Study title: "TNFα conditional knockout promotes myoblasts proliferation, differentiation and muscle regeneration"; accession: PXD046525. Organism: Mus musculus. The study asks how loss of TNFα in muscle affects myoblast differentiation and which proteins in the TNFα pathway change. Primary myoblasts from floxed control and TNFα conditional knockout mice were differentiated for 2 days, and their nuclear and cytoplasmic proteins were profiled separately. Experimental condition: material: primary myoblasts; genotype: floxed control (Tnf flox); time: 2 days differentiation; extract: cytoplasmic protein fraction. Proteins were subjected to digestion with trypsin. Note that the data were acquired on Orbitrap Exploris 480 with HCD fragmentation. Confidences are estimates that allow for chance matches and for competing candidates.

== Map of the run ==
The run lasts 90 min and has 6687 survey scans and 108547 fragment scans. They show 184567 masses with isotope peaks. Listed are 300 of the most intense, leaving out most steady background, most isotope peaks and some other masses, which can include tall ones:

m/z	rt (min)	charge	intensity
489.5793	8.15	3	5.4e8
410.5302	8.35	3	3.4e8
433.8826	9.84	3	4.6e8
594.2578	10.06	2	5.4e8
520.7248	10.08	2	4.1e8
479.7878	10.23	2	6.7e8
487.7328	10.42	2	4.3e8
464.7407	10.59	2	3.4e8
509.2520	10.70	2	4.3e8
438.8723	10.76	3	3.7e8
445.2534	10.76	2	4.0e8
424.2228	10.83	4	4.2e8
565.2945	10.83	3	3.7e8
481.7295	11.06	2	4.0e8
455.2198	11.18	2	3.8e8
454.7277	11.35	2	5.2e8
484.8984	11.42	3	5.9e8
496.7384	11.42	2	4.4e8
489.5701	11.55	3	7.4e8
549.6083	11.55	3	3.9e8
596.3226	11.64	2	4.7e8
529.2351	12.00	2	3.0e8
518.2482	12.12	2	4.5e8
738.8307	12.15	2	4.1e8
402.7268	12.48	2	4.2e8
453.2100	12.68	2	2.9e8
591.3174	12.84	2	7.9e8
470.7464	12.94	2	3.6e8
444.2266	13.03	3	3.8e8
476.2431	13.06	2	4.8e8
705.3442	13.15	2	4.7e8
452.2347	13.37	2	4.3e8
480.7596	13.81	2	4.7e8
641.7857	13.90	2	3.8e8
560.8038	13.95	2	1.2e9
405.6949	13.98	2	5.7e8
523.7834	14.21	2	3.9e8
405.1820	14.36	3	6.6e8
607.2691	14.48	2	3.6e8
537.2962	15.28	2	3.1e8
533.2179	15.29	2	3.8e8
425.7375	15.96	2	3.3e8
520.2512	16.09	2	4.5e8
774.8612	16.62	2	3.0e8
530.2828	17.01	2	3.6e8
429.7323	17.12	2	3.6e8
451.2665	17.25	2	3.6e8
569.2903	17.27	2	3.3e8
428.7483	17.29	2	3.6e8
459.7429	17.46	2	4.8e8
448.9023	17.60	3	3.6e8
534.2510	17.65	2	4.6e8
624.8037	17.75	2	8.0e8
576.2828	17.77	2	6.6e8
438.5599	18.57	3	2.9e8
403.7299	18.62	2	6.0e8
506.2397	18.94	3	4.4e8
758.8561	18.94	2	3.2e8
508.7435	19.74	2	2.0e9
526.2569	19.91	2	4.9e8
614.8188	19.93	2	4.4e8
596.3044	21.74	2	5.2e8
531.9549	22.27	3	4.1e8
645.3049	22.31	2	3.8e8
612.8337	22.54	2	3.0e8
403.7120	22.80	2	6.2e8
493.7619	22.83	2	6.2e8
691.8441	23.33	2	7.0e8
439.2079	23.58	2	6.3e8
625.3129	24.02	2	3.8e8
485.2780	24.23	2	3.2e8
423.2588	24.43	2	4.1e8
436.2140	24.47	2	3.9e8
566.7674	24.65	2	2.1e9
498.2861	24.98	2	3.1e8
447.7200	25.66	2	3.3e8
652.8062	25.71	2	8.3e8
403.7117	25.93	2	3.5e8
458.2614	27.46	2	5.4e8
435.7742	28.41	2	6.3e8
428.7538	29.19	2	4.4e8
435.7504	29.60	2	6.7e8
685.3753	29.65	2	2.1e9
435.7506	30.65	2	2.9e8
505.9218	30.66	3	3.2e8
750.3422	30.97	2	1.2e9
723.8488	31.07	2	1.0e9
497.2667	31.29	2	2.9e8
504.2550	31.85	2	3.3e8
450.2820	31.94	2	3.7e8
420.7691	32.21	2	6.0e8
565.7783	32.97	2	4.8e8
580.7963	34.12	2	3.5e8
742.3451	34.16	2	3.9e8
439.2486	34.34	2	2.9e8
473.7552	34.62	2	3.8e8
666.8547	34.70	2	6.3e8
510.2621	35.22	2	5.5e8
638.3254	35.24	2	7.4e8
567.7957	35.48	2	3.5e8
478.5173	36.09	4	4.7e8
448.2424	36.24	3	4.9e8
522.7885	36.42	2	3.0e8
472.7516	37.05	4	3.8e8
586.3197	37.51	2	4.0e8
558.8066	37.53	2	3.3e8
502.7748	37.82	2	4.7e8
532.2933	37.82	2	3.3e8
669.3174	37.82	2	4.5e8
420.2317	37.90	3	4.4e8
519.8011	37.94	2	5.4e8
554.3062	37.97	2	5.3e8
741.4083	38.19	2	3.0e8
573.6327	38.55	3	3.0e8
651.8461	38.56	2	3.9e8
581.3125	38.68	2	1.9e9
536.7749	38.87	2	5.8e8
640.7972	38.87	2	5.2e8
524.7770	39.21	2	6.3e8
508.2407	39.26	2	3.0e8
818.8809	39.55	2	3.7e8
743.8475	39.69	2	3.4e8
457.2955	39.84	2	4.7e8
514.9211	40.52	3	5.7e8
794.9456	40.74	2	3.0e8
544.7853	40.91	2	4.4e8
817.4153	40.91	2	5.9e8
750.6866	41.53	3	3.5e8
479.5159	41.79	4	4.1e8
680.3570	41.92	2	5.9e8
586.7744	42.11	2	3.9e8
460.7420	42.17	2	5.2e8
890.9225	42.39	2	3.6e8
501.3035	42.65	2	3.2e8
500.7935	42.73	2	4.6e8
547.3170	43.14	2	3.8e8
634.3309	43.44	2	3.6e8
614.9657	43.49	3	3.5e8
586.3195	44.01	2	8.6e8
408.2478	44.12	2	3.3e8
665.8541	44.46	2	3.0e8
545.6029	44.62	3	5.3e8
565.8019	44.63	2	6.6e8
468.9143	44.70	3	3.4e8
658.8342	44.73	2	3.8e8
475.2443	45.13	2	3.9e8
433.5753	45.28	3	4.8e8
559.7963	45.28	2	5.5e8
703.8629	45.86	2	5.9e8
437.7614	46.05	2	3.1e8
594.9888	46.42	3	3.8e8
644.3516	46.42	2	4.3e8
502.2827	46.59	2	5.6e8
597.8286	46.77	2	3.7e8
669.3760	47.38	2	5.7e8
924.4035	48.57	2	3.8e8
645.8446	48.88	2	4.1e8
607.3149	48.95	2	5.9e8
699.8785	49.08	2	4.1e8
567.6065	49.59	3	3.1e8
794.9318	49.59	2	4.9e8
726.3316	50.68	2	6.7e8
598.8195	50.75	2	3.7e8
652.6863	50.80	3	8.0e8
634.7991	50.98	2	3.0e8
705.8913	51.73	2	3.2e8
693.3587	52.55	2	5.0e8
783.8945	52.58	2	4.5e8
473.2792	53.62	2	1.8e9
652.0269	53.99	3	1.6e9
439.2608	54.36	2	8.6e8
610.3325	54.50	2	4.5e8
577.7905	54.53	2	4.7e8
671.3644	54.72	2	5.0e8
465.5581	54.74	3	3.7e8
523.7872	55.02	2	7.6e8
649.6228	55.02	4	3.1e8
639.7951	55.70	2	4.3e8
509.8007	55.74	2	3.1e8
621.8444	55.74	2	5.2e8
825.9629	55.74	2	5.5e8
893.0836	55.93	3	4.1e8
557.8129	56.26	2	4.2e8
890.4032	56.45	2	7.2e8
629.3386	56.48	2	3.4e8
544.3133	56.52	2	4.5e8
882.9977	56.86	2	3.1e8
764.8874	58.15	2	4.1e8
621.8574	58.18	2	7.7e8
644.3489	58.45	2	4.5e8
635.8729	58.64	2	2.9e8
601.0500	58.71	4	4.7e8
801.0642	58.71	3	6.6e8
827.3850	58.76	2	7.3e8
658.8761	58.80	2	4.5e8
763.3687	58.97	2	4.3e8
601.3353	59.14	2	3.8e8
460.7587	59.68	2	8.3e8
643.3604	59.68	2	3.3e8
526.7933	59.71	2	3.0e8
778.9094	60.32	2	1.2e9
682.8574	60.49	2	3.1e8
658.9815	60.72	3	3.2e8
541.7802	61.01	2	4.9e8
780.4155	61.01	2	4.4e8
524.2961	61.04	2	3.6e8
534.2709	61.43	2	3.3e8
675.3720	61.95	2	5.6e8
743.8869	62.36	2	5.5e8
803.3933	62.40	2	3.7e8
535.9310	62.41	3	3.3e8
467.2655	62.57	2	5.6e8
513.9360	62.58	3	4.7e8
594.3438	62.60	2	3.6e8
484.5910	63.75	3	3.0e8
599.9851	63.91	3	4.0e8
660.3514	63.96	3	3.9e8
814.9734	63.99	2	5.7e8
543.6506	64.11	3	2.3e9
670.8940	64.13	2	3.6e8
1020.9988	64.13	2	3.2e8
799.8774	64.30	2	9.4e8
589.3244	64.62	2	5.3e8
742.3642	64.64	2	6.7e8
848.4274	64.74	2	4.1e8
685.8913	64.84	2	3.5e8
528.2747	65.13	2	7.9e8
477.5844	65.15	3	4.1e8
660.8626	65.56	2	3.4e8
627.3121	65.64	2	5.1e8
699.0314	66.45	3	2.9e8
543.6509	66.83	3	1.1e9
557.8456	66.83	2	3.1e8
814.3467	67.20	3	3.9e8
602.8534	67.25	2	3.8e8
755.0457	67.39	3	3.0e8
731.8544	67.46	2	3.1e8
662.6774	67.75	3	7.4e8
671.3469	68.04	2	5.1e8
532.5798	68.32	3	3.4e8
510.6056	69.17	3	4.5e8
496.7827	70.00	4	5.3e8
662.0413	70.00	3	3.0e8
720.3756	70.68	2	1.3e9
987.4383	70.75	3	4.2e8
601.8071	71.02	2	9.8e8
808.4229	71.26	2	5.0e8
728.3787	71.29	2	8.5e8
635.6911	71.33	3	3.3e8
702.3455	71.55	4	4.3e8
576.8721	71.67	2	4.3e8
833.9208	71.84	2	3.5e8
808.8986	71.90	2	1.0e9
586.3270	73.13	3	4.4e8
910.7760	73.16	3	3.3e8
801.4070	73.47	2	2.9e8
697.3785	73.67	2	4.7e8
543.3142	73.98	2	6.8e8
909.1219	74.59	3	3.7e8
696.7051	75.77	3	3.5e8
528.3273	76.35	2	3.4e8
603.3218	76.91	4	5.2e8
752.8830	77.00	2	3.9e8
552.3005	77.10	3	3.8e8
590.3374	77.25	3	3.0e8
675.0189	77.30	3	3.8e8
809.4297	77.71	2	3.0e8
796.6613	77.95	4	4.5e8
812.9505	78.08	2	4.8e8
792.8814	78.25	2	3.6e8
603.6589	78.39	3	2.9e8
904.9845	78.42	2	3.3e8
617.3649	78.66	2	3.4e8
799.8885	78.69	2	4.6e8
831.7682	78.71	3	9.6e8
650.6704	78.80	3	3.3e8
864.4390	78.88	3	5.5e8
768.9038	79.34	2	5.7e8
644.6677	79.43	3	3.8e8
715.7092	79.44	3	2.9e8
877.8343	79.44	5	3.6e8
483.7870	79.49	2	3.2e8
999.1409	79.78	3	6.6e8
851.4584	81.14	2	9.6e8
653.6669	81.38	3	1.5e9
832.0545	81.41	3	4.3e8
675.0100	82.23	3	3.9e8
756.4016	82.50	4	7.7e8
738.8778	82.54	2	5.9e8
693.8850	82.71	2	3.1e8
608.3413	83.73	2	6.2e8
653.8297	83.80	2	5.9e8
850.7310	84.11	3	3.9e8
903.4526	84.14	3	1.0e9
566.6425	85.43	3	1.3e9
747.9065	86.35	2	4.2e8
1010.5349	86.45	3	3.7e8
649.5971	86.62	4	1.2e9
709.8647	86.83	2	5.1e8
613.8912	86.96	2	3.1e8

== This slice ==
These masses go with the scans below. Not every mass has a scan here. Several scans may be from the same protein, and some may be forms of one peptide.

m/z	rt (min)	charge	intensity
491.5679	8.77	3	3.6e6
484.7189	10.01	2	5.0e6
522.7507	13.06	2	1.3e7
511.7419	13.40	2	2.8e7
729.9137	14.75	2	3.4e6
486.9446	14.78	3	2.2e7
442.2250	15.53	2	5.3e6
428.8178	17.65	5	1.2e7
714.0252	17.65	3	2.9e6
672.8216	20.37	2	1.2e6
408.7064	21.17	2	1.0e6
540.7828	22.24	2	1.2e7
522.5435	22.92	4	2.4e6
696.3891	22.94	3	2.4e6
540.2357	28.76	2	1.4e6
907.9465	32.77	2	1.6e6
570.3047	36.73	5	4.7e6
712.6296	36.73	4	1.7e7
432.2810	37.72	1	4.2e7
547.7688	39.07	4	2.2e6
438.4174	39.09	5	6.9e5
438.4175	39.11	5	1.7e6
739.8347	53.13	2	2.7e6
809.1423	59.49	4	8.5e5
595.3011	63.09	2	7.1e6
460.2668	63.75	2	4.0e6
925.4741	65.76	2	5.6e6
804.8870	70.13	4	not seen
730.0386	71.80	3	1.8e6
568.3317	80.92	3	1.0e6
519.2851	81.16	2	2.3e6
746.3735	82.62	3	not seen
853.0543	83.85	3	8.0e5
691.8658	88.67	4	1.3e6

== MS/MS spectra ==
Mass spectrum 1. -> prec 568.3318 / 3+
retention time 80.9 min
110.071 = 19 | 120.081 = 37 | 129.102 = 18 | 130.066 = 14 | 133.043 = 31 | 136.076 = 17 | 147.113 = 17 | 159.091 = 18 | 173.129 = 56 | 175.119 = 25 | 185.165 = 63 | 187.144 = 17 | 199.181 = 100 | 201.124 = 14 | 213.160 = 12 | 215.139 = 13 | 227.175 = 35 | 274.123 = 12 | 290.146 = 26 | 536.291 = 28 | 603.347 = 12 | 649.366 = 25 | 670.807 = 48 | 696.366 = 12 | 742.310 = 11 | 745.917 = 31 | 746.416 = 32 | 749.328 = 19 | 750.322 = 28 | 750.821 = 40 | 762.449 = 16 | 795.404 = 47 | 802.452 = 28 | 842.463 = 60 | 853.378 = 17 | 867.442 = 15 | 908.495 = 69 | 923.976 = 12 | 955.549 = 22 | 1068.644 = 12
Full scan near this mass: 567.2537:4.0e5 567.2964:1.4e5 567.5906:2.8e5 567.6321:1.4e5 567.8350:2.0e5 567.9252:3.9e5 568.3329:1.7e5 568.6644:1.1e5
Assignment: VLGDLHLLPLDLQEK
Estimated probability: 0.99
Source protein: Dehydrodolichyl diphosphate synthase complex subunit Dhdds (Dhdds, Q99KU1)
Peak annotations: {"imm(H)": 110.071, "y(1)-H2O+": 129.102, "y(2)-NH3++": 130.066, "y(1)+": 147.113, "a(2)+": 185.165, "b(2)+": 213.160, "y(10)++": 603.347, "y(13)++": 745.917, "y(13)++ isotope": 746.416, "y(14)++": 802.452, "y(7)+": 842.463, "y(8)+": 955.549, "y(9)+": 1068.644}

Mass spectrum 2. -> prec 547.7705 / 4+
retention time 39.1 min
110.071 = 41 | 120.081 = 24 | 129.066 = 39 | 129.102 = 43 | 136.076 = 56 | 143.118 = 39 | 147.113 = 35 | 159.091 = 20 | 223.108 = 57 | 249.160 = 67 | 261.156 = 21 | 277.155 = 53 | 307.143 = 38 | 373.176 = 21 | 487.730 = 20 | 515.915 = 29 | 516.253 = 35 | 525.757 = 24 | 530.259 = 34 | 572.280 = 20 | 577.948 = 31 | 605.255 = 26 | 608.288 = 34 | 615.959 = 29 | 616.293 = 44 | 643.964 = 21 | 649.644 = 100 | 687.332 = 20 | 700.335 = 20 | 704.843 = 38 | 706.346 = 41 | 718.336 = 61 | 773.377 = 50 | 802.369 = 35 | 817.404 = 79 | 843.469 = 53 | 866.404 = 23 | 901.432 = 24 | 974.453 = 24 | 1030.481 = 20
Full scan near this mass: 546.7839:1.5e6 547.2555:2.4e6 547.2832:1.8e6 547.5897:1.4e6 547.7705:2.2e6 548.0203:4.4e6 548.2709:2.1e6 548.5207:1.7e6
Assignment: AGLTNWHAGHIEVGHGMIC(cam)K
Estimated probability: 0.99
Source protein: Histone-lysine N-methyltransferase Smyd1 (Smyd1, P97443)
Peak annotations: {"imm(H)": 110.071, "b(2)+": 129.066, "y(1)-H2O+": 129.102, "y(1)+": 147.113, "imm(W)": 159.091, "y(2)+": 307.143, "y(6)++": 373.176, "y(14)+++": 515.915, "y(14)+++ isotope": 516.253, "y(10)++": 572.280, "y(15)+++": 577.948, "y(5)+": 608.288, "y(16)+++": 615.959, "y(16)+++ isotope": 616.293, "y(17)+++": 649.644, "y(18)+++": 687.332, "y(13)++": 704.843, "y(19)+++": 706.346, "y(14)++": 773.377, "y(7)+": 802.369, "y(15)++": 866.404, "y(8)+": 901.432, "y(9)+": 1030.481}

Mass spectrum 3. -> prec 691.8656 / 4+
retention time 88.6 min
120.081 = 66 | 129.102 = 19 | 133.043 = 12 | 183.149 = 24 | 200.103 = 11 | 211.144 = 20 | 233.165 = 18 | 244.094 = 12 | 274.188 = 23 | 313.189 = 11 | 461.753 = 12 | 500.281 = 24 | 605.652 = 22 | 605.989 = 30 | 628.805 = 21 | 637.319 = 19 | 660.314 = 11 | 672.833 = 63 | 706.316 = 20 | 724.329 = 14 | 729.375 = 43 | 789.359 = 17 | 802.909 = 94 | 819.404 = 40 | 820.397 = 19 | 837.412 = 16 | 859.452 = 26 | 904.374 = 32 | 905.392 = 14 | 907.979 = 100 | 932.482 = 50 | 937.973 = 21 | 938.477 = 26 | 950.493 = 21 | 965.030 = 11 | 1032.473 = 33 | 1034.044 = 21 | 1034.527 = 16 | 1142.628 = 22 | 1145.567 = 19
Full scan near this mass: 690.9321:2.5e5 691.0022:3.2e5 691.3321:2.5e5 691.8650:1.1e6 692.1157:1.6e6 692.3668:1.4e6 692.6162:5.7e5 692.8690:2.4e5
Assignment: ENTIEHLLPLFLAQLKDEC(cam)PEVR
Estimated probability: 0.99
Source protein: Serine/threonine-protein phosphatase 2A 65 kDa regulatory subunit A beta isoform (Ppp2r1b, Q7TNP2)
Peak annotations: {"imm(F)": 120.081, "imm(C(cam))": 133.043, "internal LP-CO": 183.149, "internal AQ": 200.103, "internal LP": 211.144, "b(2)+": 244.094, "y(2)+": 274.188, "internal LAQ": 313.189, "y(4)+": 500.281, "y(15)+++": 605.652, "y(15)+++ isotope": 605.989, "y(10)-NH3++": 628.805, "y(10)++": 637.319, "y(5)+": 660.314, "y(11)++": 672.833, "b(6)-H2O+": 706.316, "b(6)+": 724.329, "y(12)++": 729.375, "y(6)+": 789.359, "y(13)++": 802.909, "b(7)-H2O+": 819.404, "b(7)+": 837.412, "y(14)++": 859.452, "y(7)+": 904.374, "y(15)++": 907.979, "b(8)-H2O+": 932.482, "b(8)+": 950.493, "y(8)+": 1032.473, "b(10)-H2O+": 1142.628, "y(9)+": 1145.567}

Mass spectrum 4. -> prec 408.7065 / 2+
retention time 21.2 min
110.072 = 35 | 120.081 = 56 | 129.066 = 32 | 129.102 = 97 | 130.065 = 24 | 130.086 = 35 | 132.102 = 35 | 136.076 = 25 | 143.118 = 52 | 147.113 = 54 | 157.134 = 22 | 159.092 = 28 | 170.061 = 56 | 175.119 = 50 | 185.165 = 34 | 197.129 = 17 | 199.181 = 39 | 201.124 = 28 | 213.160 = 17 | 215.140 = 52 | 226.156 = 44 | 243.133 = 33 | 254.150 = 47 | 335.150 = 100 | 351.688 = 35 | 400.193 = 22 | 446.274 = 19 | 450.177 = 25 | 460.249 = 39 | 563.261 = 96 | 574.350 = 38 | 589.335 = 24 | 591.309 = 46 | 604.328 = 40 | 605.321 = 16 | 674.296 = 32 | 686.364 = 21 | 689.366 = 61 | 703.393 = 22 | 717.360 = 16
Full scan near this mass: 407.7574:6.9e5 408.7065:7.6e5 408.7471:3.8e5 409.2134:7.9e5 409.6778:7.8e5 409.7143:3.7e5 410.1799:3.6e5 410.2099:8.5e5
Assignment: no confident match

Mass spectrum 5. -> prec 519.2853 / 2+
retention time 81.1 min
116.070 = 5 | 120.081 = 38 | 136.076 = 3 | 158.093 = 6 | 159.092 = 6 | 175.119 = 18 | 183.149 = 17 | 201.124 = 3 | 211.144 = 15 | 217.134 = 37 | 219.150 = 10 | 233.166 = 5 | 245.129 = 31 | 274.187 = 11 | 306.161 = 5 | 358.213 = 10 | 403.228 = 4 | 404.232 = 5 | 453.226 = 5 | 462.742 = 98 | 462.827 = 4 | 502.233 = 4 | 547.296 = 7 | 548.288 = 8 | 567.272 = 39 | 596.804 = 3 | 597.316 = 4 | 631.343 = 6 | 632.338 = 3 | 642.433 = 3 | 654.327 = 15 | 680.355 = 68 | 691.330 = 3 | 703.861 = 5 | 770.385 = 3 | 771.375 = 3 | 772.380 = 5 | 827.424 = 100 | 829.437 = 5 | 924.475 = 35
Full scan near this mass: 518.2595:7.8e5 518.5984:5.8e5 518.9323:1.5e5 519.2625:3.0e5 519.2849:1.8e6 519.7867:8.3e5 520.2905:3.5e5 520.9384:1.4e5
Assignment: LPFINFMR
Estimated probability: 0.99
Source protein: Arylsulfatase K (Arsk, Q9D2L1)
Peak annotations: {"imm(F)": 120.081, "y(1)-NH3+": 158.093, "y(1)+": 175.119, "a(2)+": 183.149, "b(2)+": 211.144, "internal PF-CO": 217.134, "internal PF": 245.129, "y(2)+": 306.161, "b(3)+": 358.213, "y(3)+": 453.226, "y(7)++": 462.742, "y(4)+": 567.272, "y(5)+": 680.355, "y(6)+": 827.424, "y(7)+": 924.475}

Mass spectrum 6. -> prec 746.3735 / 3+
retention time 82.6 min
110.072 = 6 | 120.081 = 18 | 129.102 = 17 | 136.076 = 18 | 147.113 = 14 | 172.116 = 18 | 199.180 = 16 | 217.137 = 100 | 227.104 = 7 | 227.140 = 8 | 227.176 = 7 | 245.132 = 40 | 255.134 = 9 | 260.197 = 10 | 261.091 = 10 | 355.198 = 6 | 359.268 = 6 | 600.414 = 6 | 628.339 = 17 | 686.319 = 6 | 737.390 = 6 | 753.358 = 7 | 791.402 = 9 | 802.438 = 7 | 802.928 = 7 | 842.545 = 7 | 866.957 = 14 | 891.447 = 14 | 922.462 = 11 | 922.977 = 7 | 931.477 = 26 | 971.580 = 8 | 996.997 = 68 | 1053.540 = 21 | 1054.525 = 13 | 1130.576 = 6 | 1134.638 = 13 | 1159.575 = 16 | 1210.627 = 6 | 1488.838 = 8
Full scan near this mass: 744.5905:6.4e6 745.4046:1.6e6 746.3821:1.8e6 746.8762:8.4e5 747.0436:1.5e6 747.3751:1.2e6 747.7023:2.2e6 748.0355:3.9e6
Assignment: MLMEEDPEKYEELLQVIK
Estimated probability: 0.99
Source protein: NADPH-dependent 3-demethoxyubiquinone 3-hydroxylase, mitochondrial (Coq7, P97478)
Peak annotations: {"y(1)-H2O+": 129.102, "imm(Y)": 136.076, "y(1)+": 147.113, "internal LL-CO": 199.180, "a(2)+": 217.137, "internal PE": 227.104, "internal LL": 227.176, "b(2)+": 245.132, "y(2)+": 260.197, "internal ME": 261.091, "internal PEK": 355.198, "y(3)+": 359.268, "y(5)+": 600.414, "y(13)++": 802.438, "y(7)+": 842.545, "y(14)++": 866.957, "y(15)-H2O++": 922.462, "y(15)-NH3++": 922.977, "y(15)++": 931.477, "y(8)+": 971.580, "y(16)++": 996.997, "y(17)++": 1053.540, "y(9)+": 1134.638, "y(12)+": 1488.838}

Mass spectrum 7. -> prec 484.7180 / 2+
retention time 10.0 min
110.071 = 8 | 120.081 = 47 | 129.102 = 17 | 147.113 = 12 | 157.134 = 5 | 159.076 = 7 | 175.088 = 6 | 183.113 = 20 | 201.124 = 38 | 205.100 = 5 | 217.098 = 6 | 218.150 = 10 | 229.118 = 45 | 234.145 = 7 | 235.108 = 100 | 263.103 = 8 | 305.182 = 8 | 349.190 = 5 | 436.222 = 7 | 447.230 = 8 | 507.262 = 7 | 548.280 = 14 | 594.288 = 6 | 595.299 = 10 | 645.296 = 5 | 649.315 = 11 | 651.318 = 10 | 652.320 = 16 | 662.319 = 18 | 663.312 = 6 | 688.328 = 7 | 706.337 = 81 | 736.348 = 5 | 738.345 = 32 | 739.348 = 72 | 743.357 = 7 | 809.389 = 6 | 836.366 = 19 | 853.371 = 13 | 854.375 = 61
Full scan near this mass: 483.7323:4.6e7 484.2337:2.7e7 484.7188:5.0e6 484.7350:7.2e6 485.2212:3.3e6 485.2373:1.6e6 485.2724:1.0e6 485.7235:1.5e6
Assignment: DFGSQEASK
Estimated probability: 0.90
Source protein: von Willebrand factor A domain-containing protein 5A (Vwa5a, Q99KC8)
Peak annotations: {"imm(F)": 120.081, "y(1)-H2O+": 129.102, "y(1)+": 147.113, "y(2)+": 234.145, "a(2)+": 235.108, "b(2)+": 263.103, "y(3)+": 305.182, "y(6)+": 649.315, "y(7)-H2O+": 688.328, "y(7)+": 706.337}
Looks chimeric with: LDSGSASMAK [z=2] - y(2)+ 218.150, b(2)+ 229.118, y(3)+ 349.190, y(4)+ 436.222, y(5)+ 507.262, y(6)+ 594.288, y(7)+ 651.318, y(8)+ 738.345, y(9)+ 853.371

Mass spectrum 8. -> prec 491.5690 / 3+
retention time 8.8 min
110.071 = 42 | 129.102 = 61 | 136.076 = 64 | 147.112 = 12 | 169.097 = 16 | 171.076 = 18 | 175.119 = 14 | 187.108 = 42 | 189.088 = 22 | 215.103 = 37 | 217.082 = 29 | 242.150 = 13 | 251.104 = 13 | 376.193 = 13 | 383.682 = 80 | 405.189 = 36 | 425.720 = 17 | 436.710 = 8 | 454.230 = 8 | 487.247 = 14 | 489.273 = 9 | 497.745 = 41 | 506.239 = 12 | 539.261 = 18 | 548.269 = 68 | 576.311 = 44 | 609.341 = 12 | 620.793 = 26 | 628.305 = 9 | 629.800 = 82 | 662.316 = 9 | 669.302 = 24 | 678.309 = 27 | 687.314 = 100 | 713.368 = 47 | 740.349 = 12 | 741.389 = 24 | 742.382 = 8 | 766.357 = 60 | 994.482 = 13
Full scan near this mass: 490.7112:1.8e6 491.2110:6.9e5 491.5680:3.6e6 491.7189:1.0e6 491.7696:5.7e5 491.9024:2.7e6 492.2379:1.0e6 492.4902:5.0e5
Assignment: VDYTSGHHSISNR
Estimated probability: 0.99
Source protein: Arylsulfatase K (Arsk, Q9D2L1)
Peak annotations: {"imm(H)": 110.071, "imm(Y)": 136.076, "internal TS-H2O": 171.076, "y(1)+": 175.119, "a(2)+": 187.108, "internal TS": 189.088, "b(2)+": 215.103, "y(3)+": 376.193, "y(7)++": 425.720, "y(8)++": 454.230, "y(9)++": 497.745, "y(10)-H2O++": 539.261, "y(10)++": 548.269, "y(5)+": 576.311, "y(11)-H2O++": 620.793, "y(11)++": 629.800, "y(12)-H2O++": 678.309, "y(12)++": 687.314, "y(6)+": 713.368, "y(9)+": 994.482}

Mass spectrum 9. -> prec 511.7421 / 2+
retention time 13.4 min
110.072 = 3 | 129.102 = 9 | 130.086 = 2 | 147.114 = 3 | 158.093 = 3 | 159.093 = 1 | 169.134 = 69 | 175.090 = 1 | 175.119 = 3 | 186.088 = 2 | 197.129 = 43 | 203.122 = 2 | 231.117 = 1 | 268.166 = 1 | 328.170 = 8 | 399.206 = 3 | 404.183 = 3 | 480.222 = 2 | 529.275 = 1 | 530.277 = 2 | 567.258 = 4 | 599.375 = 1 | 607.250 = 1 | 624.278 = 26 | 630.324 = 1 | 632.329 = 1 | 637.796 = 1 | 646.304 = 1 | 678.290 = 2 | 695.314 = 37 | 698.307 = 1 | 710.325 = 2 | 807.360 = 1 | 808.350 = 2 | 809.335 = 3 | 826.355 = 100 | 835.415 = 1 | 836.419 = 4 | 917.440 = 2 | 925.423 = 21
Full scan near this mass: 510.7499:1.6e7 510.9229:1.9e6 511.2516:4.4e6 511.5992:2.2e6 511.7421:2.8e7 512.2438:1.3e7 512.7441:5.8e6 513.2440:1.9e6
Assignment: PVMAGSSSMR
Estimated probability: 0.99
Source protein: von Willebrand factor A domain-containing protein 5A (Vwa5a, Q99KC8)
Peak annotations: {"y(1)-NH3+": 158.093, "a(2)+": 169.134, "y(1)+": 175.119, "b(2)+": 197.129, "internal VM-CO": 203.122, "internal VM": 231.117, "b(3)+": 328.170, "b(4)+": 399.206, "y(4)+": 480.222, "y(5)+": 567.258, "y(6)-NH3+": 607.250, "y(6)+": 624.278, "y(7)-NH3+": 678.290, "y(7)+": 695.314, "y(8)-H2O+": 808.350, "y(8)-NH3+": 809.335, "y(8)+": 826.355, "y(9)+": 925.423}

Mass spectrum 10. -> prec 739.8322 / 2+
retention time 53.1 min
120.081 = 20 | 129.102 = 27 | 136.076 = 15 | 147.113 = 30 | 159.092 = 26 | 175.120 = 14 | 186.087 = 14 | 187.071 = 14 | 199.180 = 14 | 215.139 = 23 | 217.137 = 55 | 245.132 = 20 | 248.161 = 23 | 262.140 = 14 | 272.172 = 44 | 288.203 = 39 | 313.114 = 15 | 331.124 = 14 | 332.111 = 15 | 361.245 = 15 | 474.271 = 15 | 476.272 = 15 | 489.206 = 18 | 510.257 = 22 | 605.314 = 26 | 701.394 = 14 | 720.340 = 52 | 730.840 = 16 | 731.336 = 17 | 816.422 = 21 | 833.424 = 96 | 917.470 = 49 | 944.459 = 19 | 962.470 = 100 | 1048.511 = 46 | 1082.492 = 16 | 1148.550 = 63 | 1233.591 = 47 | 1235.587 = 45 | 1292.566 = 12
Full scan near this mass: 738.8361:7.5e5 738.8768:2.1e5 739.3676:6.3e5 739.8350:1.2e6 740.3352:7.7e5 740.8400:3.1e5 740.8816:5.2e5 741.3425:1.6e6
Assignment: AN(deam)GSWELDEDLTK
Estimated probability: 0.90
Source protein: von Willebrand factor A domain-containing protein 5A (Vwa5a, Q99KC8)
Peak annotations: {"y(1)-H2O+": 129.102, "y(1)+": 147.113, "imm(W)": 159.092, "b(2)+": 187.071, "internal LT": 215.139, "y(2)+": 248.161, "b(4)-H2O+": 313.114, "b(4)+": 331.124, "y(3)+": 361.245, "y(4)+": 476.272, "y(5)+": 605.314, "y(6)+": 720.340, "y(7)+": 833.424, "y(8)-H2O+": 944.459, "y(8)+": 962.470, "y(9)+": 1148.550, "y(10)+": 1235.587}

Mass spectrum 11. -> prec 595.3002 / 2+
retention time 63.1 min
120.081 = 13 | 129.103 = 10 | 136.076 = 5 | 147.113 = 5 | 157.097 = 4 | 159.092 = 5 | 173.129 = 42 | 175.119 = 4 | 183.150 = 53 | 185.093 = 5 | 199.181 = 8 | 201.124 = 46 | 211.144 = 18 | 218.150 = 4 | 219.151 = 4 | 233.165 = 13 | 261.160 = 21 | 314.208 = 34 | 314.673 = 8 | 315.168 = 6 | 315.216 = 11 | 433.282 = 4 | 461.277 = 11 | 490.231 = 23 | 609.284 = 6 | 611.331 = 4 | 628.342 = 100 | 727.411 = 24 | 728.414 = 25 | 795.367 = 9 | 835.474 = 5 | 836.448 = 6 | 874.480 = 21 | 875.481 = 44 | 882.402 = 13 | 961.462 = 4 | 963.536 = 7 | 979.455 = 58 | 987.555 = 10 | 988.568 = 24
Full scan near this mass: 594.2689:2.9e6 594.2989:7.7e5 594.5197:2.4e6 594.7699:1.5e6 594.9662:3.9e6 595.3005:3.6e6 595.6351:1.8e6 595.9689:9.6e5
Assignment: PLPSWFDEAK
Estimated probability: 0.99
Source protein: Tissue alpha-L-fucosidase (Fuca1, Q99LJ1)
Peak annotations: {"imm(F)": 120.081, "y(1)-H2O+": 129.103, "y(1)+": 147.113, "imm(W)": 159.092, "a(2)+": 183.150, "y(2)-NH3+": 201.124, "b(2)+": 211.144, "y(2)+": 218.150, "y(8)++": 490.231, "y(5)+": 609.284, "y(6)+": 795.367, "y(7)+": 882.402, "y(8)+": 979.455}

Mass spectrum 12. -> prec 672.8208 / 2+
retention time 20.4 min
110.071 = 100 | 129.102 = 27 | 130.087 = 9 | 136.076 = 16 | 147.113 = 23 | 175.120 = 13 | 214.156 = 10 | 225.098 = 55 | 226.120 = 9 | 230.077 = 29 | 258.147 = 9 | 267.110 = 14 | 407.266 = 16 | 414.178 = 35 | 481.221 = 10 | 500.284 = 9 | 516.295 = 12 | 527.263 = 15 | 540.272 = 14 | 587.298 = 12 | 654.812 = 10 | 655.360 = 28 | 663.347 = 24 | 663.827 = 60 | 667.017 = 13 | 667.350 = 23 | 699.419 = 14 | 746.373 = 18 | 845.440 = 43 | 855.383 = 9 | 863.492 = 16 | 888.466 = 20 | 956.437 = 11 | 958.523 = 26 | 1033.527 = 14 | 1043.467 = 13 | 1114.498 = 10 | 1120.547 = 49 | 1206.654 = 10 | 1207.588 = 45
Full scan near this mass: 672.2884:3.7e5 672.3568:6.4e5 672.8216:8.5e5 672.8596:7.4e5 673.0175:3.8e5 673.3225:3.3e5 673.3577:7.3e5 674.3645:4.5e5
Assignment: HSSGMTLDNINR
Estimated probability: 0.99
Source protein: NADPH-dependent 3-demethoxyubiquinone 3-hydroxylase, mitochondrial (Coq7, P97478)
Peak annotations: {"imm(H)": 110.071, "y(1)+": 175.120, "b(2)+": 225.098, "internal DN": 230.077, "y(4)+": 516.295, "precursor-H2O++": 663.827, "y(7)+": 845.440, "y(9)+": 1033.527, "y(10)+": 1120.547, "y(11)+": 1207.588}

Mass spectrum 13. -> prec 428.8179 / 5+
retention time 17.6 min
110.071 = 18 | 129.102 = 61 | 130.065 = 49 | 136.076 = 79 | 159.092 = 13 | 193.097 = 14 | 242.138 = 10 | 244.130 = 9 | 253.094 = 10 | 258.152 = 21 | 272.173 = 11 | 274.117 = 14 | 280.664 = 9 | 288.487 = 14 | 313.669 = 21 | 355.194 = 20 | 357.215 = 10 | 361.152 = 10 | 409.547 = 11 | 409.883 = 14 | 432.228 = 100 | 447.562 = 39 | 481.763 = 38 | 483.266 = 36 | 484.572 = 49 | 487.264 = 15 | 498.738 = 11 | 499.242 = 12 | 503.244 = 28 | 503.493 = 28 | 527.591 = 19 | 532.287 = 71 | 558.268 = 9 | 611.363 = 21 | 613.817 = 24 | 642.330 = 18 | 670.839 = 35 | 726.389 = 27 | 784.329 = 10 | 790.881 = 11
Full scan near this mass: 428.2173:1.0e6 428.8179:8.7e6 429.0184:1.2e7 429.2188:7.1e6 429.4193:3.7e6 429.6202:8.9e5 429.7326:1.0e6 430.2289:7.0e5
Assignment: LKDWQEGGYTVHDKPNPR
Estimated probability: 0.99
Source protein: Long-chain-fatty-acid--CoA ligase 4 (Acsl4, Q9QUJ7)
Peak annotations: {"imm(H)": 110.071, "imm(Y)": 136.076, "imm(W)": 159.092, "y(4)++": 242.138, "internal KD": 244.130, "internal HD": 253.094, "y(2)+": 272.173, "y(7)+++": 288.487, "y(9)+++": 355.194, "b(3)+": 357.215, "y(10)+++": 409.547, "y(10)+++ isotope": 409.883, "y(7)++": 432.228, "y(12)+++": 447.562, "y(8)++": 481.763, "y(4)+": 483.266, "y(9)++": 532.287, "internal KDWQ": 558.268, "y(5)+": 611.363, "y(10)++": 613.817, "y(11)++": 642.330, "y(12)++": 670.839, "y(6)+": 726.389, "y(14)-NH3++": 790.881}

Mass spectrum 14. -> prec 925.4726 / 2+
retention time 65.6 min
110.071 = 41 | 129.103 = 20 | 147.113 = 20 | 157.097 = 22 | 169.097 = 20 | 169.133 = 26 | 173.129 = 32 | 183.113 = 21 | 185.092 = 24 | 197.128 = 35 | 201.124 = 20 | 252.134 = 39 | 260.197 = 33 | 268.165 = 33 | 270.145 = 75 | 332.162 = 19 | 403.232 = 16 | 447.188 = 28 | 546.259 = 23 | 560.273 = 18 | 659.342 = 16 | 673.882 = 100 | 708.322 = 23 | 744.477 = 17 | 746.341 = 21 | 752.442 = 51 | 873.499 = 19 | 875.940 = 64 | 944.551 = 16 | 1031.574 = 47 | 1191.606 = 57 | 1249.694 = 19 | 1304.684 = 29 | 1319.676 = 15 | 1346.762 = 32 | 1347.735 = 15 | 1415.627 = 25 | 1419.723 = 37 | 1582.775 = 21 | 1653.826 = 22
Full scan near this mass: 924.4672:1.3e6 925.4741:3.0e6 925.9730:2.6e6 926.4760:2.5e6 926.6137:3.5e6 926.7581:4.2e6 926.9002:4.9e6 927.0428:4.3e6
Assignment: VPAYDLC(cam)SAESANLVLK
Estimated probability: 0.99
Source protein: von Willebrand factor A domain-containing protein 5A (Vwa5a, Q99KC8)
Peak annotations: {"y(1)-H2O+": 129.103, "y(1)+": 147.113, "internal PA": 169.097, "a(2)+": 169.133, "b(2)+": 197.128, "y(2)+": 260.197, "b(3)+": 268.165, "internal PAY": 332.162, "internal PAYD": 447.188, "b(5)+": 546.259, "internal PAYDL": 560.273, "b(6)+": 659.342, "y(8)+": 873.499, "y(16)++": 875.940, "y(9)+": 944.551, "y(10)+": 1031.574, "y(11)+": 1191.606, "y(12)+": 1304.684, "y(13)+": 1419.723, "y(14)+": 1582.775, "y(15)+": 1653.826}

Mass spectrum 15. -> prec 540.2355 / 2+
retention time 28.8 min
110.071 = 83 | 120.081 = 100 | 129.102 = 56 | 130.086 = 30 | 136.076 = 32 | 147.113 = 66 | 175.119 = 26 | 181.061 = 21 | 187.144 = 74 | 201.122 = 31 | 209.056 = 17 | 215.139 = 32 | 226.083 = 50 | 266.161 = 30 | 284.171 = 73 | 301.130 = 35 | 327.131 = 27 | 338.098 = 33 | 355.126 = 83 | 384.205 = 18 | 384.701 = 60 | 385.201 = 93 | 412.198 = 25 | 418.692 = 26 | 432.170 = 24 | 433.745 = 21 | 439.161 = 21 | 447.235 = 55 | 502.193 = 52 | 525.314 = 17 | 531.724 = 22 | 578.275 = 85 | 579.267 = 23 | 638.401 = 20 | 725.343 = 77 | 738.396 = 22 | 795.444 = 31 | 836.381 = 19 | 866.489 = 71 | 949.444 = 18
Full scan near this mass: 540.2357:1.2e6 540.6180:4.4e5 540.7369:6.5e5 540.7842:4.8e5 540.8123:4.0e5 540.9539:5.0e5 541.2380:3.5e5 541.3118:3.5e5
Assignment: (pyro)-QNEFMYHK
Estimated probability: 0.99
Source protein: Histone-lysine N-methyltransferase Smyd1 (Smyd1, P97443)
Peak annotations: {"imm(H)": 110.071, "imm(F)": 120.081, "y(1)-H2O+": 129.102, "y(1)-NH3+": 130.086, "imm(Y)": 136.076, "y(1)+": 147.113, "b(2)-NH3+": 209.056, "b(2)+": 226.083, "y(2)-H2O+": 266.161, "y(2)+": 284.171, "internal YH": 301.130, "a(3)+": 327.131, "b(3)-NH3+": 338.098, "b(3)+": 355.126, "y(6)-H2O++": 418.692, "internal MYH": 432.170, "y(3)+": 447.235, "b(4)+": 502.193, "precursor-NH3++": 531.724, "y(4)+": 578.275, "y(5)+": 725.343, "y(6)-H2O+": 836.381}

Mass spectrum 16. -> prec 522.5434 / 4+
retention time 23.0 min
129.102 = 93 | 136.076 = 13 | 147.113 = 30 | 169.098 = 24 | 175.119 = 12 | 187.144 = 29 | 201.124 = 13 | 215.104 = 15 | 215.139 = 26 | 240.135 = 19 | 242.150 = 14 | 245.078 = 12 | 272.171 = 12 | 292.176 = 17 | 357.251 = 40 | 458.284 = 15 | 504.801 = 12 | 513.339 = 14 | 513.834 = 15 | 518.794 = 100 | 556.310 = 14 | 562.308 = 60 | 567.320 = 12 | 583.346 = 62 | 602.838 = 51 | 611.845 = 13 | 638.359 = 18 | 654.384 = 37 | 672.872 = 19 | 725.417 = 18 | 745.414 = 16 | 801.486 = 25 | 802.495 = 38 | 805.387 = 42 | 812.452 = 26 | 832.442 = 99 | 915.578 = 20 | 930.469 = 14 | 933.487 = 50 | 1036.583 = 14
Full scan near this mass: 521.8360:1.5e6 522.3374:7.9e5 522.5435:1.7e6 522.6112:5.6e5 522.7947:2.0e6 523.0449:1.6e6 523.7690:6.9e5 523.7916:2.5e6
Assignment: KETAKPAAAPAPAASAAPEPLK
Estimated probability: 0.90
Source protein: Myosin, light polypeptide 4 (Myl4, D6RFU4)
Peak annotations: {"y(1)-H2O+": 129.102, "y(1)+": 147.113, "b(2)-H2O+": 240.135, "y(5)++": 292.176, "y(3)+": 357.251, "b(11)++": 518.794, "b(12)++": 567.320, "y(5)+": 583.346, "b(13)++": 602.838, "b(14)++": 638.359, "y(6)+": 654.384, "b(15)-H2O++": 672.872, "y(7)+": 725.417, "y(8)+": 812.452, "b(11)+": 1036.583}

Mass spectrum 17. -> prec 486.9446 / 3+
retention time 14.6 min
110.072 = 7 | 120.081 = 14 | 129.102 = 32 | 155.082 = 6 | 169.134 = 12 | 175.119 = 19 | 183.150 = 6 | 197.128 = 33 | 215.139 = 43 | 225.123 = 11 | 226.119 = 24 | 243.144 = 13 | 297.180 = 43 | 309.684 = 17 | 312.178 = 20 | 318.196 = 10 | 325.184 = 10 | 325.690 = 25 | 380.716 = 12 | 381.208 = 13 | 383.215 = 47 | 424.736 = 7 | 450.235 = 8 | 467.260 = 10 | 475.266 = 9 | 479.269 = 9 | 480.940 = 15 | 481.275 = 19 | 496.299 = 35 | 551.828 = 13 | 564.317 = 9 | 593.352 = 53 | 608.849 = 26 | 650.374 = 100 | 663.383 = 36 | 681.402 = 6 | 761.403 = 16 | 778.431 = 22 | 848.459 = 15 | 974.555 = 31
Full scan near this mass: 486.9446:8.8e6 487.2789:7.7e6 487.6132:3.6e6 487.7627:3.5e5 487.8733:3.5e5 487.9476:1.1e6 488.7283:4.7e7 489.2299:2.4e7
Assignment: ELNKPVQGPLAHR
Estimated probability: 0.99
Source protein: von Willebrand factor A domain-containing protein 5A (Vwa5a, Q99KC8)
Peak annotations: {"imm(H)": 110.072, "internal GP": 155.082, "internal PV-CO": 169.134, "y(1)+": 175.119, "internal PV": 197.128, "a(2)+": 215.139, "b(2)-H2O+": 225.123, "internal NK": 243.144, "y(5)++": 297.180, "y(2)+": 312.178, "y(6)++": 325.690, "y(7)-NH3++": 381.208, "y(3)+": 383.215, "b(8)-H2O++": 424.736, "b(4)-H2O+": 467.260, "y(4)-NH3+": 479.269, "precursor-H2O+++": 480.940, "precursor-H2O+++ isotope": 481.275, "y(4)+": 496.299, "y(10)++": 551.828, "b(5)-H2O+": 564.317, "y(5)+": 593.352, "y(11)++": 608.849, "y(6)+": 650.374, "b(6)-H2O+": 663.383, "y(7)-NH3+": 761.403, "y(7)+": 778.431, "b(8)-H2O+": 848.459, "y(9)+": 974.555}

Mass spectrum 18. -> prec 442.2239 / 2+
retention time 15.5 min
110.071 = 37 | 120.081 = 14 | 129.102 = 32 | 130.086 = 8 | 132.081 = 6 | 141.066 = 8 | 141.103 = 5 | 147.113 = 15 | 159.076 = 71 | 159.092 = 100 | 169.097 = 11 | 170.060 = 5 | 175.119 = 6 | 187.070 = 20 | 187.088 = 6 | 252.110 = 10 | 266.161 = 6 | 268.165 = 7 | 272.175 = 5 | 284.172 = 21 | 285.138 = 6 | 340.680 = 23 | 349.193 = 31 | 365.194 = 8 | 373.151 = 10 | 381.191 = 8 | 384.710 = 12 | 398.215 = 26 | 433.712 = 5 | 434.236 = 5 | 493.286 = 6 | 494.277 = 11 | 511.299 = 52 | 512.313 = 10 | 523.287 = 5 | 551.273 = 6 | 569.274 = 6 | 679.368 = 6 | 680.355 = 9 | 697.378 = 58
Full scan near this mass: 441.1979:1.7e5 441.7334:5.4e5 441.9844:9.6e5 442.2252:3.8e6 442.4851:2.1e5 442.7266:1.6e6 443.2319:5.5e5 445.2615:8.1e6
Assignment: DAWLNHK
Estimated probability: 0.99
Source protein: Histone-lysine N-methyltransferase Smyd1 (Smyd1, P97443)
Peak annotations: {"imm(H)": 110.071, "y(1)-H2O+": 129.102, "y(1)-NH3+": 130.086, "y(1)+": 147.113, "a(2)+": 159.076, "imm(W)": 159.092, "b(2)+": 187.070, "internal NH": 252.110, "y(2)-H2O+": 266.161, "y(2)+": 284.172, "y(5)-NH3++": 340.680, "y(5)++": 349.193, "internal LNH": 365.194, "b(3)+": 373.151, "y(3)-NH3+": 381.191, "y(6)++": 384.710, "y(3)+": 398.215, "precursor-NH3++": 433.712, "y(4)-H2O+": 493.286, "y(4)-NH3+": 494.277, "y(4)+": 511.299, "internal WLNH": 551.273, "y(5)-NH3+": 680.355, "y(5)+": 697.378}

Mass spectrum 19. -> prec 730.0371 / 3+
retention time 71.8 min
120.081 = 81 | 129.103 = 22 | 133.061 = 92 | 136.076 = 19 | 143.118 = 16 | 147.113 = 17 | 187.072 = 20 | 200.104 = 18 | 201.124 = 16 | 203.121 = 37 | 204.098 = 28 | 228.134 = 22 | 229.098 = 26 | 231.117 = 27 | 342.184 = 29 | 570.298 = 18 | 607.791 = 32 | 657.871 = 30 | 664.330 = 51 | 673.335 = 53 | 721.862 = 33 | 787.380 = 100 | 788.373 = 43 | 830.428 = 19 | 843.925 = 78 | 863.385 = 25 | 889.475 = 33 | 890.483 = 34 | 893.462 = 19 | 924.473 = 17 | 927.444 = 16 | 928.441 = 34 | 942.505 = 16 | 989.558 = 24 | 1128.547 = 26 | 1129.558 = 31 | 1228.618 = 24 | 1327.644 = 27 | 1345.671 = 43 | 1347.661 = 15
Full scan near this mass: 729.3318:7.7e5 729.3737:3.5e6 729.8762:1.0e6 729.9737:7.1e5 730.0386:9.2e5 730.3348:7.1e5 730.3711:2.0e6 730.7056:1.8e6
Assignment: AVAWLHDHAGSSIPMLVQAAN
Estimated probability: 0.90
Source protein: von Willebrand factor A domain-containing protein 5A (Vwa5a, Q99KC8)
Peak annotations: {"y(1)+": 133.061, "a(2)+": 143.118, "y(2)-NH3+": 187.072, "internal QA": 200.104, "internal SI": 201.124, "y(2)+": 204.098, "internal VQ": 228.134, "internal PM": 229.098, "internal IPM": 342.184, "b(12)-H2O++": 607.791, "b(13)-H2O++": 664.330, "b(13)++": 673.335, "b(14)++": 721.862, "b(15)++": 787.380, "b(16)++": 843.925, "b(17)++": 893.462, "b(13)-H2O+": 1327.644, "b(13)+": 1345.671}

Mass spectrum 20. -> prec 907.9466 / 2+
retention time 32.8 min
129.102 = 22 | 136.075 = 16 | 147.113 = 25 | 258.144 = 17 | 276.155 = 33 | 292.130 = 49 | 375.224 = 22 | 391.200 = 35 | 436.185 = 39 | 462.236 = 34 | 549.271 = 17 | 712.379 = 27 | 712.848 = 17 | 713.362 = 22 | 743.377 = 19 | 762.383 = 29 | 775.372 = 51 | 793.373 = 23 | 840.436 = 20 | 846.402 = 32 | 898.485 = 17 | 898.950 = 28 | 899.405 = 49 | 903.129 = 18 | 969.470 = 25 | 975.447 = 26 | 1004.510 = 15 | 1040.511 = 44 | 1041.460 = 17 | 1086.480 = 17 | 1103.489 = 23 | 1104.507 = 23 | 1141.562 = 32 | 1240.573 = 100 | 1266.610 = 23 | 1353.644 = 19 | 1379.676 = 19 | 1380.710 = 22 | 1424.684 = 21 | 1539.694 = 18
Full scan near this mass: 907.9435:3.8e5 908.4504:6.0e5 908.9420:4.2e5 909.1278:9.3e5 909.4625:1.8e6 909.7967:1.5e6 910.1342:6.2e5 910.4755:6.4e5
Assignment: YQVAIHQEAPEIC(cam)EK
Estimated probability: 0.99
Source protein: Isoform ATE1-2 of Arginyl-tRNA--protein transferase 1 (Ate1, Q9Z2A5-2) (or a close relative)
Peak annotations: {"y(1)-H2O+": 129.102, "imm(Y)": 136.075, "y(1)+": 147.113, "y(2)-H2O+": 258.144, "y(2)+": 276.155, "b(2)+": 292.130, "b(3)+": 391.200, "y(3)+": 436.185, "b(4)+": 462.236, "y(4)+": 549.271, "b(6)+": 712.379, "y(12)++": 712.848, "y(13)++": 762.383, "y(6)+": 775.372, "b(7)+": 840.436, "y(7)+": 846.402, "b(8)+": 969.470, "y(8)+": 975.447, "b(9)+": 1040.511, "y(9)-NH3+": 1086.480, "y(9)+": 1103.489, "y(10)+": 1240.573, "b(11)+": 1266.610, "y(11)+": 1353.644, "y(12)+": 1424.684}

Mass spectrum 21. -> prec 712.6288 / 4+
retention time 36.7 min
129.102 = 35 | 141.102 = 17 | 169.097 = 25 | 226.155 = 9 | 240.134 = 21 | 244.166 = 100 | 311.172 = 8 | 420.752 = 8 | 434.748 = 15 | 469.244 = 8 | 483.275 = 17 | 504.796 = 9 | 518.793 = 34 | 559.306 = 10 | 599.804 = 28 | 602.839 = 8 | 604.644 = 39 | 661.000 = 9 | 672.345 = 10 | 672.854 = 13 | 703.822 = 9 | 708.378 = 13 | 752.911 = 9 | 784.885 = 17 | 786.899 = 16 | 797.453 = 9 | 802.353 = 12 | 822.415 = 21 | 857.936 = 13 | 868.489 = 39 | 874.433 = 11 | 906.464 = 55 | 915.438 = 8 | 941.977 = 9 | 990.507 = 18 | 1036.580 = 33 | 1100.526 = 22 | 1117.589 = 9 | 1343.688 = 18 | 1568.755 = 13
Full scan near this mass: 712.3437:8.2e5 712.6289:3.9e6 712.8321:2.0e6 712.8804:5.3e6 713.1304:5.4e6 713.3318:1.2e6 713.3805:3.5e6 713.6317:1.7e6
Compared with scan 16, the neutral mass is about 760.34 Da heavier. The peaks in common include that scan's b(11)+, b(11)++ and b(13)++. Shifted by that mass, divided by the ion's charge: that scan's y(3)+ to 1117.589 (y(10)+ here), y(5)+ to 1343.688 (y(12)+ here), y(5)++ to 672.345 (y(12)++ here).
Assignment: KETAKPAAAPAPAASAAPEPLKDSAFDPK
Estimated probability: 0.90
Source protein: Myosin, light polypeptide 4 (Myl4, D6RFU4)
Peak annotations: {"y(1)-H2O+": 129.102, "internal PA-CO": 141.102, "internal PA": 169.097, "y(2)-H2O+": 226.155, "b(2)-H2O+": 240.134, "y(2)+": 244.166, "internal PAAA": 311.172, "b(9)++": 434.748, "internal PAASAA": 469.244, "b(10)++": 483.275, "b(11)++": 518.793, "b(13)++": 602.839, "y(18)+++": 604.644, "y(12)++": 672.345, "precursor-NH3++++": 708.378, "b(17)++": 752.911, "y(15)++": 786.899, "b(8)+": 797.453, "y(16)++": 822.415, "y(17)++": 857.936, "b(9)+": 868.489, "y(18)++": 906.464, "y(19)++": 941.977, "y(20)++": 990.507, "b(11)+": 1036.580, "y(10)+": 1117.589, "y(12)+": 1343.688}

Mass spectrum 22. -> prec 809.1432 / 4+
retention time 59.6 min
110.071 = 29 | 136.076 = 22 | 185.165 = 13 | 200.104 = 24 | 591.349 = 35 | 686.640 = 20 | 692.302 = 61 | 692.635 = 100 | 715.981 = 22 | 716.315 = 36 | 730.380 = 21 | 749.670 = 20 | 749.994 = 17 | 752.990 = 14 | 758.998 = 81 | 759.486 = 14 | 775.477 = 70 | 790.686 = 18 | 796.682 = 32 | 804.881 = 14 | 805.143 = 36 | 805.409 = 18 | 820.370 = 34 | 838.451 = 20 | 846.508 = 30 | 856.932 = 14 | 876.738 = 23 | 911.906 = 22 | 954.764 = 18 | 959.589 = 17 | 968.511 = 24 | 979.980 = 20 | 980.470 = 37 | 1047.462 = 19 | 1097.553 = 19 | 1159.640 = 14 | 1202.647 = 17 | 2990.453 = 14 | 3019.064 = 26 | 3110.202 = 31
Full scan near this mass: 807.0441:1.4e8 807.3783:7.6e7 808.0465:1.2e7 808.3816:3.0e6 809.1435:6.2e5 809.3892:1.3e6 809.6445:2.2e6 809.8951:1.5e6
Assignment: QFRDEELEHHDTGLDHDAELAPAYALLK
Estimated probability: 0.90
Source protein: NADPH-dependent 3-demethoxyubiquinone 3-hydroxylase, mitochondrial (Coq7, P97478)
Peak annotations: {"imm(H)": 110.071, "imm(Y)": 136.076, "b(17)+++": 692.302, "b(17)+++ isotope": 692.635, "b(18)+++": 715.981, "b(18)+++ isotope": 716.315, "b(19)+++": 758.998, "y(7)+": 775.477, "b(20)+++": 796.682, "precursor-NH3++++": 804.881, "b(21)+++": 820.370, "y(8)+": 846.508, "b(15)++": 911.906, "y(9)+": 959.589, "b(8)+": 1047.462}

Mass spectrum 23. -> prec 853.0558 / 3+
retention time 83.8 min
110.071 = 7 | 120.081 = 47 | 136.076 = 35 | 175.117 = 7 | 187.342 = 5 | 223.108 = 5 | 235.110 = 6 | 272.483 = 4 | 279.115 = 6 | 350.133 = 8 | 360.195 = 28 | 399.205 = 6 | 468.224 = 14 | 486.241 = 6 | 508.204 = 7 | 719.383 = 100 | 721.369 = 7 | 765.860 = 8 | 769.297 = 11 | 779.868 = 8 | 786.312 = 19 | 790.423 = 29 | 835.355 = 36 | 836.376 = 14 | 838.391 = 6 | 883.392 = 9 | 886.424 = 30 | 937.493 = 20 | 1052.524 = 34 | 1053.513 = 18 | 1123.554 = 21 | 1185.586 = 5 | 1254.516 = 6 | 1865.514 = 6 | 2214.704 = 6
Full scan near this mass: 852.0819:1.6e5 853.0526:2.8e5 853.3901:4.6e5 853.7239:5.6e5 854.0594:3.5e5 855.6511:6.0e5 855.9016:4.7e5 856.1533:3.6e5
Assignment: FMTENYPPGFSYADFAPQFTAR
Estimated probability: 0.90
Source protein: Tissue alpha-L-fucosidase (Fuca1, Q99LJ1)
Peak annotations: {"imm(F)": 120.081, "imm(Y)": 136.076, "y(1)+": 175.117, "internal FS": 235.110, "b(2)+": 279.115, "internal YAD": 350.133, "y(6)++": 360.195, "internal PPGF": 399.205, "internal TENY": 508.204, "y(6)+": 719.383, "b(6)-NH3+": 769.297, "b(6)+": 786.312, "y(7)+": 790.423, "y(16)++": 886.424, "y(8)+": 937.493, "y(9)+": 1052.524, "y(10)+": 1123.554, "b(11)-NH3+": 1254.516}

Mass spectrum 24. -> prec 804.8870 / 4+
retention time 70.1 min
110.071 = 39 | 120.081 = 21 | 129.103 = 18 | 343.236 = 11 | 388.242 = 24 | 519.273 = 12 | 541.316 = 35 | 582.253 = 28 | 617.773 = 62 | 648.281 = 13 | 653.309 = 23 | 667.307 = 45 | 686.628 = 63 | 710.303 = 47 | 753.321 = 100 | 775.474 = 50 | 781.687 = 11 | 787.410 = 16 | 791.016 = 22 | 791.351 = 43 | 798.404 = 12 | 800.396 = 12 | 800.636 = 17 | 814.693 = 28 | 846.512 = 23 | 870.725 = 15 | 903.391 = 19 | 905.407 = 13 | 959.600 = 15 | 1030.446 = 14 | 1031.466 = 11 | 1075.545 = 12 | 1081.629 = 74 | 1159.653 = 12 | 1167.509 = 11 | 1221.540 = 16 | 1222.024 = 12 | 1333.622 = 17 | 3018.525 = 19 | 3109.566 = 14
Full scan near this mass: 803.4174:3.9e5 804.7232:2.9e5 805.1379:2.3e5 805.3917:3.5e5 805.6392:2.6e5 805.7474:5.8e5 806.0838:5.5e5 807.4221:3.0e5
Against scan 22, this peptide measures about 17.02 Da lighter. The peaks in common include scan 22's y(7)+, y(8)+ and y(9)+. Moved by the same mass, divided by the ion's charge: that scan's b(8)+ to 1030.446, b(15)++ to 903.391, b(17)+++ to 686.628, b(19)+++ to 753.321, b(20)+++ to 791.016.
Assignment: (pyro)-QFRDEELEHHDTGLDHDAELAPAYALLK
Estimated probability: 0.90
Source protein: NADPH-dependent 3-demethoxyubiquinone 3-hydroxylase, mitochondrial (Coq7, P97478)
Peak annotations: {"imm(H)": 110.071, "imm(F)": 120.081, "y(1)-H2O+": 129.103, "y(7)++": 388.242, "b(16)+++": 648.281, "b(17)+++": 686.628, "b(11)++": 710.303, "b(19)+++": 753.321, "y(7)+": 775.474, "b(20)+++": 791.016, "b(20)+++ isotope": 791.351, "precursor-H2O++++": 800.396, "precursor-NH3++++": 800.636, "b(21)+++": 814.693, "y(8)+": 846.512, "b(23)+++": 870.725, "b(15)++": 903.391, "y(9)+": 959.600, "b(8)+": 1030.446, "b(9)+": 1167.509, "b(21)++": 1221.540}

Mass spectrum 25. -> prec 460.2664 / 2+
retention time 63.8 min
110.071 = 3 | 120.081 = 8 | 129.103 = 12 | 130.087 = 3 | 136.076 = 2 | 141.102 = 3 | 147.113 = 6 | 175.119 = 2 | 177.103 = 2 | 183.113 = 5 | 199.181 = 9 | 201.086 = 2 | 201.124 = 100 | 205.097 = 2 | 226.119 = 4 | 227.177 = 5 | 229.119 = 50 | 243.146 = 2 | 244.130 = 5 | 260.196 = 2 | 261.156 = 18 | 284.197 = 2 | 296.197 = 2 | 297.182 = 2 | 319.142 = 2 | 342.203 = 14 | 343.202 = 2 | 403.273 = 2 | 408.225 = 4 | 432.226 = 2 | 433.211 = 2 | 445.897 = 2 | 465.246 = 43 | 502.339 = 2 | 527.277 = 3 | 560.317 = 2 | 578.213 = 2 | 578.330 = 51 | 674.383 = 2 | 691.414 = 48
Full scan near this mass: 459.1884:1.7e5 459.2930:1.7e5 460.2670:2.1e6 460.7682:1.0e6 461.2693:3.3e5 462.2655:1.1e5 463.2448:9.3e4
Assignment: DLLLGFNK
Estimated probability: 0.99
Source protein: Integral membrane protein 2A (Itm2a, Q61500)
Peak annotations: {"imm(F)": 120.081, "y(1)-H2O+": 129.103, "y(1)-NH3+": 130.087, "y(1)+": 147.113, "internal GF-CO": 177.103, "internal LL-CO": 199.181, "a(2)+": 201.124, "internal GF": 205.097, "internal LL": 227.177, "b(2)+": 229.119, "y(2)-H2O+": 243.146, "y(2)-NH3+": 244.130, "y(2)+": 261.156, "internal LLG": 284.197, "internal GFN": 319.142, "b(3)+": 342.203, "y(3)+": 408.225, "internal LGFN": 432.226, "y(4)+": 465.246, "y(5)+": 578.330, "y(6)-NH3+": 674.383, "y(6)+": 691.414}

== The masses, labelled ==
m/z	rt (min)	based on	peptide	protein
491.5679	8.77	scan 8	VDYTSGHHSISNR	Arsk
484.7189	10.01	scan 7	DFGSQEASK	Vwa5a
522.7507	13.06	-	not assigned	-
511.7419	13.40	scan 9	PVMAGSSSMR	Vwa5a
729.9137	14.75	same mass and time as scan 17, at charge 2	ELNKPVQGPLAHR	Vwa5a
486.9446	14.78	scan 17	ELNKPVQGPLAHR	Vwa5a
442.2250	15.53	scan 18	DAWLNHK	Smyd1
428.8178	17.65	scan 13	LKDWQEGGYTVHDKPNPR	Acsl4
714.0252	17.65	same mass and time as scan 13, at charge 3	LKDWQEGGYTVHDKPNPR	Acsl4
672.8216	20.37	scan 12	HSSGMTLDNINR	Coq7
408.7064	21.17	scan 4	not assigned	-
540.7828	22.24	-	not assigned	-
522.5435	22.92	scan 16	KETAKPAAAPAPAASAAPEPLK	Myl4
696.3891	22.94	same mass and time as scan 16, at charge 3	KETAKPAAAPAPAASAAPEPLK	Myl4
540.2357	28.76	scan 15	(pyro)-QNEFMYHK	Smyd1
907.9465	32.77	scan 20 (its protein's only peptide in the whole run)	YQVAIHQEAPEIC(cam)EK	Ate1 (or a close relative) (rests on one peptide)
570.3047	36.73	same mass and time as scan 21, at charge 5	KETAKPAAAPAPAASAAPEPLKDSAFDPK	Myl4
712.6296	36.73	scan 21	KETAKPAAAPAPAASAAPEPLKDSAFDPK	Myl4
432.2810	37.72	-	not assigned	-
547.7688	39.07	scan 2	AGLTNWHAGHIEVGHGMIC(cam)K	Smyd1
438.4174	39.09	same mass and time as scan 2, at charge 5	AGLTNWHAGHIEVGHGMIC(cam)K	Smyd1
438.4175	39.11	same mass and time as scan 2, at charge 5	AGLTNWHAGHIEVGHGMIC(cam)K	Smyd1
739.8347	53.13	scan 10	AN(deam)GSWELDEDLTK	Vwa5a
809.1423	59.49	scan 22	QFRDEELEHHDTGLDHDAELAPAYALLK	Coq7
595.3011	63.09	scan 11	PLPSWFDEAK	Fuca1
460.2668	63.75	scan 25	DLLLGFNK	Itm2a
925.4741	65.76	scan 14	VPAYDLC(cam)SAESANLVLK	Vwa5a
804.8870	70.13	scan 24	(pyro)-QFRDEELEHHDTGLDHDAELAPAYALLK	Coq7
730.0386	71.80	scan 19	AVAWLHDHAGSSIPMLVQAAN	Vwa5a
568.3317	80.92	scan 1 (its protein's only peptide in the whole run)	VLGDLHLLPLDLQEK	Dhdds (rests on one peptide)
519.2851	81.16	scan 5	LPFINFMR	Arsk
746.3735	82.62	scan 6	MLMEEDPEKYEELLQVIK	Coq7
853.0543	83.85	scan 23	FMTENYPPGFSYADFAPQFTAR	Fuca1
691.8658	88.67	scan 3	ENTIEHLLPLFLAQLKDEC(cam)PEVR	Ppp2r1b

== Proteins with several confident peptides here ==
- Scans 2, 15 and 18: 3 peptides of Histone-lysine N-methyltransferase Smyd1 (Smyd1, P97443). These scans cover residues 81-87, 399-418 and 453-460 of its 490 residues.
- Scans 5 and 8: 2 peptides of Arylsulfatase K (Arsk, Q9D2L1). These scans cover residues 57-64 and 129-141 of its 553 residues.
- Scans 6, 12, 22 and 24: 3 peptides of NADPH-dependent 3-demethoxyubiquinone 3-hydroxylase, mitochondrial (Coq7, P97478). These scans cover residues 35-46 and 155-200 of its 217 residues.
- Scans 7, 9, 10, 14, 17 and 19: 6 peptides of von Willebrand factor A domain-containing protein 5A (Vwa5a, Q99KC8). These scans cover residues 558-566, 594-606, 611-620, 639-655, 697-709 and 759-779 of its 793 residues.
- Scans 11 and 23: 2 peptides of Tissue alpha-L-fucosidase (Fuca1, Q99LJ1). These scans cover residues 34-43 and 78-99 of its 452 residues.
- Scans 16 and 21: 2 peptides of Myosin, light polypeptide 4 (Myl4, D6RFU4). These scans cover residues 10-38 of its 74 residues.